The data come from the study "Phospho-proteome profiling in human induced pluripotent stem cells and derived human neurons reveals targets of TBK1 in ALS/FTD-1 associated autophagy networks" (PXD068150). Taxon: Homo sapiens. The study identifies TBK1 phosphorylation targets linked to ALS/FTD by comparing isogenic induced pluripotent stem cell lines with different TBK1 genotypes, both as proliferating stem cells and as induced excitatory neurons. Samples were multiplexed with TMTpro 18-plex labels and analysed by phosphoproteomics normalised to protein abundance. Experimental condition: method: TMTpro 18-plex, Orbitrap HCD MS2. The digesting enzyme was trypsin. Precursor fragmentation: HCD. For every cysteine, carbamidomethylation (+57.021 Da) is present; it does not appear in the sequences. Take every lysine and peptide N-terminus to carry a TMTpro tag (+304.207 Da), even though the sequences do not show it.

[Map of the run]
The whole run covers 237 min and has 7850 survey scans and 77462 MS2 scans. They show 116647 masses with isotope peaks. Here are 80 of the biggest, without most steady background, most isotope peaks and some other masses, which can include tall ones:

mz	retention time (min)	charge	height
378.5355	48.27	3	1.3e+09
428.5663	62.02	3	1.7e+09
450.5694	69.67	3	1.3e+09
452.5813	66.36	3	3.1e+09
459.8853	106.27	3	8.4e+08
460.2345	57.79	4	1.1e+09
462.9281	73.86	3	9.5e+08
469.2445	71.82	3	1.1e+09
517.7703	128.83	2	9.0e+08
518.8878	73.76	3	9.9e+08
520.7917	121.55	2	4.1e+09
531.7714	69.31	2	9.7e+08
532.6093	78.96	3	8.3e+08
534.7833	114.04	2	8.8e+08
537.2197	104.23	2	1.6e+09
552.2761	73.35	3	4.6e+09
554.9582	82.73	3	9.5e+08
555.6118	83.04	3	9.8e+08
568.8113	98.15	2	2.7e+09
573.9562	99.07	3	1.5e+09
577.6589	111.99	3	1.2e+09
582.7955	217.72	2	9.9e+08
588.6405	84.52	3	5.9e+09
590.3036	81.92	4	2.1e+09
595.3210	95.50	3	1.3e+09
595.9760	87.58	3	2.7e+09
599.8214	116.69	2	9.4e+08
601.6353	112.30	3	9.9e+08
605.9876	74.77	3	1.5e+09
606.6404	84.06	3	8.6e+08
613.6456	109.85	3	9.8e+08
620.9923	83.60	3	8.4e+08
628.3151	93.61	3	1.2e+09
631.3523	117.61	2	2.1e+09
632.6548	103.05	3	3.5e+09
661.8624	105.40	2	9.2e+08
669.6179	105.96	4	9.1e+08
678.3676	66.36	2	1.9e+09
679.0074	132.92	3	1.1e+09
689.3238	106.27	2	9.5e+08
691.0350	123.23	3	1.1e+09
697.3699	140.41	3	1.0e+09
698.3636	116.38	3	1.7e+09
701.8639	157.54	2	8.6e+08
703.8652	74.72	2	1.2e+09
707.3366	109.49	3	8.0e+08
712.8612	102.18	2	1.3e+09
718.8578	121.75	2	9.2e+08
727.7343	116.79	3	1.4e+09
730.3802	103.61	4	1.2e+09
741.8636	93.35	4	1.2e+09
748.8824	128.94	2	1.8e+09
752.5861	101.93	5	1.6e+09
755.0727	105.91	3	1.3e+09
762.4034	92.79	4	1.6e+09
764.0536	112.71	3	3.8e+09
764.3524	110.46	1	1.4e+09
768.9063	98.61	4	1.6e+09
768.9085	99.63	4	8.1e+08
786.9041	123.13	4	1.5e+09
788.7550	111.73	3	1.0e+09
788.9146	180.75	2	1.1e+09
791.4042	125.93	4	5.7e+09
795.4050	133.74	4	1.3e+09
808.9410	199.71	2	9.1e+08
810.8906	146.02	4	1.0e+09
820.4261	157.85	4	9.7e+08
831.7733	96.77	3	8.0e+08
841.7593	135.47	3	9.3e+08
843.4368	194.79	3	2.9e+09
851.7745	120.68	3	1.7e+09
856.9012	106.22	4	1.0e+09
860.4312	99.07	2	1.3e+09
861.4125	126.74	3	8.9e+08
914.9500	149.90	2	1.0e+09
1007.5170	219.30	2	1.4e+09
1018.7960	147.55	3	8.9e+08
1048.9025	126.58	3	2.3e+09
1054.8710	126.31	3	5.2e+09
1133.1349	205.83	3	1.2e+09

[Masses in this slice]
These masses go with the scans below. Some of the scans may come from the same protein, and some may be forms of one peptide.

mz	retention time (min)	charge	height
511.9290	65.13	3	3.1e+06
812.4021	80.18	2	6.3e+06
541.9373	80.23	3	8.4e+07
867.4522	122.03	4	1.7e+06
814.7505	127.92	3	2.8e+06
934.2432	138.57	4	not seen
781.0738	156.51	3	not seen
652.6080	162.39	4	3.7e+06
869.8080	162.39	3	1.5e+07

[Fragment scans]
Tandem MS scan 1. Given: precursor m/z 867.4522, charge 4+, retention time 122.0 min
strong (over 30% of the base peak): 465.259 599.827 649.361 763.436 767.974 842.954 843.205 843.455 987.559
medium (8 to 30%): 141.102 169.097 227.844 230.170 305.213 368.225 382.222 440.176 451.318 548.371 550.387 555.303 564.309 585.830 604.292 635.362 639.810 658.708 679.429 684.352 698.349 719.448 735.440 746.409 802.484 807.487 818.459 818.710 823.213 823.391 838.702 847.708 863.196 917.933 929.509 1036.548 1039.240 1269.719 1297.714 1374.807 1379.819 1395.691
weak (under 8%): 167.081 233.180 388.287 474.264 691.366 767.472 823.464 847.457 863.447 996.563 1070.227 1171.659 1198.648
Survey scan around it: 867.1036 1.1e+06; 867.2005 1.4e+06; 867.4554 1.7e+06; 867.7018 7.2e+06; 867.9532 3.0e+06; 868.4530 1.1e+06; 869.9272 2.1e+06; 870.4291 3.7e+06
Candidates:
#1 RSSQPS[+79.9663]PTAVPASDS[+79.9663]PPTKQEVK [0.95]
What each peak is:
* 141.10 = PA-CO internal
* 169.10 = PA internal
* 305.21 = whole tag
* 382.22 = b4 2+
* 451.32 = y1
* 465.26 = b6-H3PO4 2+
* 550.39 = y2
* 564.31 = b8-H3PO4 2+
* 599.83 = b9-H3PO4 2+
* 604.29 = b8-H2O 2+
* 639.81 = b9-H2O 2+
* 649.36 = b10-H3PO4 2+
* 679.43 = y3
* 691.37 = y13 3+
* 698.35 = b10 2+
* 719.45 = y7 2+
* 735.44 = a4
* 746.41 = b4-NH3
* 763.44 = b4
* 767.97 = y8 2+
* 802.48 = y9-H3PO4 2+
* 807.49 = y4
* 842.95 = prec-H3PO4 4+
* 843.21 = prec-H3PO4 4+ isotope
* 843.46 = b5-NH3
* 863.20 = prec-NH3 4+
* 863.45 = prec-NH3 4+ isotope
* 917.93 = b15-H3PO4 2+
* 929.51 = b6-H3PO4
* 987.56 = y13-H3PO4 2+
* 1036.55 = y13 2+
* 1171.66 = y17-H3PO4 2+
* 1198.65 = b9-H3PO4
* 1297.71 = b10-H3PO4
* 1395.69 = b10

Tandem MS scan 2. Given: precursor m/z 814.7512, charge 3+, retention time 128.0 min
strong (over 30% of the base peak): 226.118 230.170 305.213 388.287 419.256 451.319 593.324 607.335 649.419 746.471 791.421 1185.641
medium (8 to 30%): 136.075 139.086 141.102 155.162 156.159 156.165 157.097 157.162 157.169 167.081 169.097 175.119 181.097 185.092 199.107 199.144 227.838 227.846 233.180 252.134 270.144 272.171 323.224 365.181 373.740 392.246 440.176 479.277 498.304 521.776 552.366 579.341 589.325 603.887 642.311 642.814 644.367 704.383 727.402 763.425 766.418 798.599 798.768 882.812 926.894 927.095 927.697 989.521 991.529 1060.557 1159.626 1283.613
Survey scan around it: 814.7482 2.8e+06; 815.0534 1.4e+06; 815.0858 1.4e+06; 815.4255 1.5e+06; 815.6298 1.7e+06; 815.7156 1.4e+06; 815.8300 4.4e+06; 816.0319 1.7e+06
Candidates:
#1 SSQPSPTAVPASDS[+79.9663]PPTK [0.70]
#2 SSQPSPTAVPAS[+79.9663]DSPPTK [0.30]
The site of the modification is ambiguous.
What each peak is for the leading candidate:
* 141.10 = PA-CO internal
* 157.10 = PS-CO internal
* 167.08 = PS-H2O internal
* 169.10 = PA internal
* 181.10 = PT-H2O internal
* 185.09 = PS internal
* 199.11 = PT internal
* 226.12 = QP internal
* 252.13 = PTA-H2O internal
* 270.14 = PTA internal
* 305.21 = whole tag
* 373.74 = y4 2+
* 392.25 = b1
* 451.32 = y1
* 479.28 = b2
* 552.37 = y2
* 579.34 = a3
* 589.33 = b3-H2O
* 593.32 = y9-H3PO4 2+
* 607.34 = b3
* 642.31 = y9 2+
* 642.81 = y9 2+ isotope
* 649.42 = y3
* 704.38 = b4
* 746.47 = y4
* 763.43 = a5
* 791.42 = b5
* 989.52 = b7
* 1060.56 = b8
* 1159.63 = b9
* 1185.64 = y9-H3PO4
* 1283.61 = y9

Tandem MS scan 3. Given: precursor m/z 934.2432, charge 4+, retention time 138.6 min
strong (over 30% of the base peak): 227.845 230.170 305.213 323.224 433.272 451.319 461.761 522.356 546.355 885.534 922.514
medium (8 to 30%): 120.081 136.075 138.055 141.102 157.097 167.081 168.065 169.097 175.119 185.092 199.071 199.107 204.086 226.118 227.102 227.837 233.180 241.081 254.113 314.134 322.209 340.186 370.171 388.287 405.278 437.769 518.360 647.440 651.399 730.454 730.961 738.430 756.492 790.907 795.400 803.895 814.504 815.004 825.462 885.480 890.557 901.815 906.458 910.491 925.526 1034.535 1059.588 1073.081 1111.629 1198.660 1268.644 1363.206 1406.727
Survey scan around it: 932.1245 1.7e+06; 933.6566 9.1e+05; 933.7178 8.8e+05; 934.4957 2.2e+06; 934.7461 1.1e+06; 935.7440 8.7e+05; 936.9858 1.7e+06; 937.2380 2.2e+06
Candidates:
#1 QLPLEPESPSGQVGPRPAPPQEESPSSEAK [0.99]
What each peak is:
* 141.10 = PA-CO internal
* 157.10 = VG internal
* 167.08 = SP-H2O internal
* 169.10 = PA internal
* 185.09 = SP internal
* 199.11 = EP-CO internal
* 226.12 = PQ internal
* 227.10 = EP internal
* 305.21 = whole tag
* 314.13 = PES internal
* 340.19 = PLE internal
* 370.17 = PSGQ internal
* 405.28 = a1
* 433.27 = b1
* 451.32 = y1
* 461.76 = y6 2+
* 518.36 = a2
* 522.36 = y2
* 546.36 = b2
* 651.40 = y3
* 738.43 = y4
* 756.49 = b4
* 795.40 = y12 2+
* 825.46 = y5
* 885.53 = b5
* 922.51 = y6
* 1034.54 = y17 2+
* 1073.08 = b18 2+
* 1111.63 = b7
* 1198.66 = b8
* 1268.64 = y22 2+
* 1363.21 = b23 2+
* 1406.73 = b24 2+

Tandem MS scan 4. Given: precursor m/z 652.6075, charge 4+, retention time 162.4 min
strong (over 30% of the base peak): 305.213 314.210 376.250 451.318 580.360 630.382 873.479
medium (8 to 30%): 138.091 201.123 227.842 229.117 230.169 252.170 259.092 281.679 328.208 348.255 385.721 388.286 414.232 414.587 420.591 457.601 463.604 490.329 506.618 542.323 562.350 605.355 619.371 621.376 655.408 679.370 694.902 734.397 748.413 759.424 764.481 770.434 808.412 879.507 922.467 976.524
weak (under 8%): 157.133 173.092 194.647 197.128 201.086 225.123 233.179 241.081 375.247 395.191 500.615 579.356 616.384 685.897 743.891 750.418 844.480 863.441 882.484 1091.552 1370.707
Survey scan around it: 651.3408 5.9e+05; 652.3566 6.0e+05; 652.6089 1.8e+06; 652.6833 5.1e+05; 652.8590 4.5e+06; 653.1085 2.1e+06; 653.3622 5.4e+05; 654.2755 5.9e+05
Candidates:
#1 APS[+79.9663]IDGKEELDLAEK [0.99]
What each peak is:
* 173.09 = AE-CO internal
* 201.09 = AE internal
* 201.12 = ID-CO internal
* 229.12 = ID internal
* 241.08 = EE-H2O internal
* 259.09 = EE internal
* 281.68 = y2-H2O 2+
* 305.21 = whole tag
* 348.26 = a1
* 376.25 = b1
* 451.32 = y1
* 490.33 = GK internal
* 542.32 = b3-H3PO4
* 562.35 = y2-H2O
* 580.36 = y2
* 605.36 = DGK internal
* 619.37 = GKE internal
* 630.38 = b7-H3PO4 2+
* 655.41 = b4-H3PO4
* 679.37 = b7 2+
* 694.90 = b8-H3PO4 2+
* 734.40 = DGKE internal
* 743.89 = b8 2+
* 748.41 = GKEE internal
* 759.42 = b9-H3PO4 2+
* 764.48 = y4
* 770.43 = b5-H3PO4
* 808.41 = b9 2+
* 873.48 = b11-H3PO4 2+
* 879.51 = y5
* 922.47 = b11 2+

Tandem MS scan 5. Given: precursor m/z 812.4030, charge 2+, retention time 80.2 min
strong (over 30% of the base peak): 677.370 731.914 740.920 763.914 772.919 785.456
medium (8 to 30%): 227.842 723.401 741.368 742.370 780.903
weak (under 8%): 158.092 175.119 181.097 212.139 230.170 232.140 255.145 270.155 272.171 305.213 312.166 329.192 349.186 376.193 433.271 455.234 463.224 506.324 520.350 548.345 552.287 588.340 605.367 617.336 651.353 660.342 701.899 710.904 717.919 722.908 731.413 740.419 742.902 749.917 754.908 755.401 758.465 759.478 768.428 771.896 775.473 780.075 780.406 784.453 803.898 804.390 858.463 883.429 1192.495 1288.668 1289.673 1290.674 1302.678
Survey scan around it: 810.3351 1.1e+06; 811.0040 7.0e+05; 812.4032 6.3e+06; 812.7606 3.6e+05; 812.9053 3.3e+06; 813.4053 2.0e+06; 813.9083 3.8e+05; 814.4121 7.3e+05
Candidates:
#1 SRGPT[+79.9663]PPAM[+15.9949]GPR [0.99]
What each peak is:
* 158.09 = y1-NH3
* 175.12 = y1
* 255.15 = y2-NH3
* 272.17 = y2
* 305.21 = whole tag
* 312.17 = y3-NH3
* 329.19 = y3
* 520.35 = a2
* 548.35 = b2
* 588.34 = b3-NH3
* 605.37 = b3
* 677.37 = y7-CH4SO
* 741.37 = y7
* 780.41 = prec-CH4SO 2+
* 785.46 = b5-H3PO4
* 883.43 = b5

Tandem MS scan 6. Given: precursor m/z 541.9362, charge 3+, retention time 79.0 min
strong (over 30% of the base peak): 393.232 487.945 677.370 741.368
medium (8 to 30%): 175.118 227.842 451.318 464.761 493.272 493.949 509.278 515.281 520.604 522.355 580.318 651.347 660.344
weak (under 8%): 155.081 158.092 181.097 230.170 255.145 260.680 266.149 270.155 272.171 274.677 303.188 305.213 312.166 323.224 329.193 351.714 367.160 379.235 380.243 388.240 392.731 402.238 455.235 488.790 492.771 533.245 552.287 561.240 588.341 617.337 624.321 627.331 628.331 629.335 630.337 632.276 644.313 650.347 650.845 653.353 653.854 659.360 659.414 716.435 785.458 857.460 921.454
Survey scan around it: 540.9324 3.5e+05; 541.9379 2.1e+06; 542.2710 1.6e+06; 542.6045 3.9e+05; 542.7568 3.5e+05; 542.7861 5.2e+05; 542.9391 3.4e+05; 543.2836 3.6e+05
The same neutral mass as scan 5, at another charge. Recurring here: scan 5's y1, y2, y3 and y7.
Candidates:
#1 SRGPT[+79.9663]PPAM[+15.9949]GPR [0.99]
What each peak is:
* 158.09 = y1-NH3
* 175.12 = y1
* 255.15 = y2-NH3
* 266.15 = PPA internal
* 272.17 = y2
* 274.68 = b2 2+
* 303.19 = b3 2+
* 305.21 = whole tag
* 312.17 = y3-NH3
* 329.19 = y3
* 351.71 = b4 2+
* 393.23 = b5-H3PO4 2+
* 509.28 = prec-H3PO4 3+
* 520.60 = prec-CH4SO 3+
* 580.32 = y6-CH4SO
* 588.34 = b3-NH3
* 644.31 = y6
* 677.37 = y7-CH4SO
* 741.37 = y7
* 785.46 = b5-H3PO4
* 921.45 = y9-H3PO4

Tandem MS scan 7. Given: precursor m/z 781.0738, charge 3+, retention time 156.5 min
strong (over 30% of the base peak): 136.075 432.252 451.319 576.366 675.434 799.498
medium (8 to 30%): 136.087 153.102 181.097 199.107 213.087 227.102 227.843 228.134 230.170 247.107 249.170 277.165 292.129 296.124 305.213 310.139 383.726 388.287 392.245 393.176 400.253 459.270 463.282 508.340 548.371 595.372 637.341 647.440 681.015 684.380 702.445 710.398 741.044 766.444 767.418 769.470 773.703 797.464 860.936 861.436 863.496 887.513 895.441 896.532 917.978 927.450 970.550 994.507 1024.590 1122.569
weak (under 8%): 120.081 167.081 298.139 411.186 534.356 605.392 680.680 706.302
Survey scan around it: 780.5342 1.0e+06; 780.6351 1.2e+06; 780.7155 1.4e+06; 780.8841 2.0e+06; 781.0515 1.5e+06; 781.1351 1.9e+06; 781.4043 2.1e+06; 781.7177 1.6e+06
Candidates:
#1 SALVPDT[+79.9663]PPDTPPAM[+15.9949]K [0.98]
What each peak is:
* 305.21 = whole tag
* 310.14 = PPD internal
* 383.73 = y4 2+
* 392.25 = b1
* 400.25 = y5-CH4SO 2+
* 411.19 = PPDT internal
* 432.25 = y5 2+
* 451.32 = y1
* 463.28 = b2
* 534.36 = y2-CH4SO
* 548.37 = a3
* 576.37 = b3
* 605.39 = y3-CH4SO
* 637.34 = y9 2+
* 647.44 = a4
* 675.43 = b4
* 702.45 = y4-CH4SO
* 766.44 = y4
* 799.50 = y5-CH4SO
* 863.50 = y5
* 887.51 = b6
* 970.55 = b7-H3PO4

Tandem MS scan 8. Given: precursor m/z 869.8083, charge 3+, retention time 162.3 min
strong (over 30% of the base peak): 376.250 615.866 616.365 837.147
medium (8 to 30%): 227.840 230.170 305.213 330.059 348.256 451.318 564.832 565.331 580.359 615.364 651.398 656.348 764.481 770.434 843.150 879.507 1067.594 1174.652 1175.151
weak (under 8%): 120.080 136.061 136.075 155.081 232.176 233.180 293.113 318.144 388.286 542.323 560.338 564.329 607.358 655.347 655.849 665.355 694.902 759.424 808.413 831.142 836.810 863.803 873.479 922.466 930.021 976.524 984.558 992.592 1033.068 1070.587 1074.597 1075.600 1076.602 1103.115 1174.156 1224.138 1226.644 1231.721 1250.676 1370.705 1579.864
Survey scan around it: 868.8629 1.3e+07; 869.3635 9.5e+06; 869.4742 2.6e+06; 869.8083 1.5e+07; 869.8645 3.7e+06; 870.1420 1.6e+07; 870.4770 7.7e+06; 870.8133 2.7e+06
Same neutral mass as scan 4, in a different charge state and at about the same time. Shared peaks include scan 4's b1, b9 2+, b11 2+, y1, y2, y4 and y5.
Candidates:
#1 APS[+79.9663]IDGKEELDLAEK [0.99]
What each peak is:
* 305.21 = whole tag
* 348.26 = a1
* 376.25 = b1
* 451.32 = y1
* 542.32 = b3-H3PO4
* 580.36 = y2
* 651.40 = y3
* 694.90 = b8-H3PO4 2+
* 759.42 = b9-H3PO4 2+
* 764.48 = y4
* 770.43 = b5-H3PO4
* 808.41 = b9 2+
* 837.15 = prec-H3PO4 3+
* 863.80 = prec-H2O 3+
* 873.48 = b11-H3PO4 2+
* 879.51 = y5
* 922.47 = b11 2+
* 930.02 = b12-H3PO4 2+
* 984.56 = y12 2+
* 992.59 = y6
* 1067.59 = y14-H3PO4 2+
* 1250.68 = y8

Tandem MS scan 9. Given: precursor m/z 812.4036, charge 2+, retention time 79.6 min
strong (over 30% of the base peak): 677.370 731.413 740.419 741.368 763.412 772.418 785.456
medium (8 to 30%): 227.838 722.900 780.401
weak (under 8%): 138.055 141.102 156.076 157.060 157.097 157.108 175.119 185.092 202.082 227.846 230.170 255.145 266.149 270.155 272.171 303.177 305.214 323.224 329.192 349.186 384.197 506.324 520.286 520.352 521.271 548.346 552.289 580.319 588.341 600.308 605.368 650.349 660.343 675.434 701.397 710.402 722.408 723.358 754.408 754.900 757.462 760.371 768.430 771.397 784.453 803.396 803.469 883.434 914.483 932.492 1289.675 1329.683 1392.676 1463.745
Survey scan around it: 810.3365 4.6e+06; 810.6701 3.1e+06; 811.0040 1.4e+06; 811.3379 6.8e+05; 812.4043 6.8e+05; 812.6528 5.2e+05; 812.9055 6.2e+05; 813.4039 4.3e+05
Same precursor as scan 5. The peaks in common include scan 5's b2, b3, b5, y1, y2, y3 and y7.
Candidates:
#1 SRGPT[+79.9663]PPAM[+15.9949]GPR [0.99]
What each peak is:
* 157.11 = y1-H2O
* 175.12 = y1
* 255.15 = y2-NH3
* 266.15 = PPA internal
* 272.17 = y2
* 305.21 = whole tag
* 329.19 = y3
* 520.35 = a2
* 548.35 = b2
* 580.32 = y6-CH4SO
* 588.34 = b3-NH3
* 605.37 = b3
* 677.37 = y7-CH4SO
* 741.37 = y7
* 763.41 = prec-H3PO4 2+
* 780.40 = prec-CH4SO 2+
* 785.46 = b5-H3PO4
* 803.40 = prec-H2O 2+
* 883.43 = b5

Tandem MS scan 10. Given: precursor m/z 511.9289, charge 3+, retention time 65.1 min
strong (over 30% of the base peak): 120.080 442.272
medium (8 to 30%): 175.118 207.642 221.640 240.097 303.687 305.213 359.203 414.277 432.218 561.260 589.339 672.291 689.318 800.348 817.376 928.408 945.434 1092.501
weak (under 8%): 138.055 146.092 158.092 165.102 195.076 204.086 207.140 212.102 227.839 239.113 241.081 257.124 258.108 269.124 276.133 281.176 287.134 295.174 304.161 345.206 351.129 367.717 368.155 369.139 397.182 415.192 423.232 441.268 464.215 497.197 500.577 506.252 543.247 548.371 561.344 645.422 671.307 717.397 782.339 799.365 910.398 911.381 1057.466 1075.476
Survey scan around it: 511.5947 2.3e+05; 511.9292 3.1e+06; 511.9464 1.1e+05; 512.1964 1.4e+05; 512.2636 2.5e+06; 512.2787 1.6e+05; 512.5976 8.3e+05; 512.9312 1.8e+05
Candidates:
#1 HFQQQEQER [0.99]
What each peak is:
* 120.08 = imm. F
* 158.09 = y1-NH3
* 175.12 = y1
* 221.64 = b1 2+
* 240.10 = QE-H2O internal
* 257.12 = QQ internal
* 258.11 = QE internal
* 276.13 = FQ internal
* 287.13 = y2-NH3
* 295.17 = b2 2+
* 304.16 = y2
* 305.21 = whole tag
* 359.20 = b3 2+
* 414.28 = a1
* 415.19 = y3-NH3
* 423.23 = b4 2+
* 432.22 = y3
* 442.27 = b1
* 464.22 = y7-H2O 2+
* 506.25 = prec-NH3 3+
* 543.25 = y4-H2O
* 561.26 = y4
* 561.34 = a2
* 589.34 = b2
* 671.31 = y5-H2O
* 672.29 = y5-NH3
* 689.32 = y5
* 717.40 = b3
* 799.37 = y6-H2O
* 800.35 = y6-NH3
* 817.38 = y6
* 928.41 = y7-NH3
* 945.43 = y7
* 1075.48 = y8-NH3
* 1092.50 = y8

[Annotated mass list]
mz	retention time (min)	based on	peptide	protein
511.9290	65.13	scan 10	HFQQQEQER	MAP7D1
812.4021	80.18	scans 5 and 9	SRGPT[+79.9663]PPAM[+15.9949]GPR	MAP7D1
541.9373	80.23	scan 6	SRGPT[+79.9663]PPAM[+15.9949]GPR	MAP7D1
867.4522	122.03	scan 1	RSSQPS[+79.9663]PTAVPASDS[+79.9663]PPTKQEVK	MAP7D1
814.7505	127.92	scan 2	SSQPSPTAVPASDS[+79.9663]PPTK (site uncertain)	MAP7D1
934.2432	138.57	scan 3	QLPLEPESPSGQVGPRPAPPQEESPSSEAK	MAP7D1
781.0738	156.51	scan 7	SALVPDT[+79.9663]PPDTPPAM[+15.9949]K	MAP7D1
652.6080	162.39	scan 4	APS[+79.9663]IDGKEELDLAEK	BRD8
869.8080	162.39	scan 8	APS[+79.9663]IDGKEELDLAEK	BRD8

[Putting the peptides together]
- Scans 1, 2, 3, 5, 6, 7, 9 and 10: 6 peptides of MAP7 domain-containing protein 1 (MAP7D1, Q3KQU3). These scans cover residues 41-56, 63-104, 111-133 and 697-705 of its 841 residues.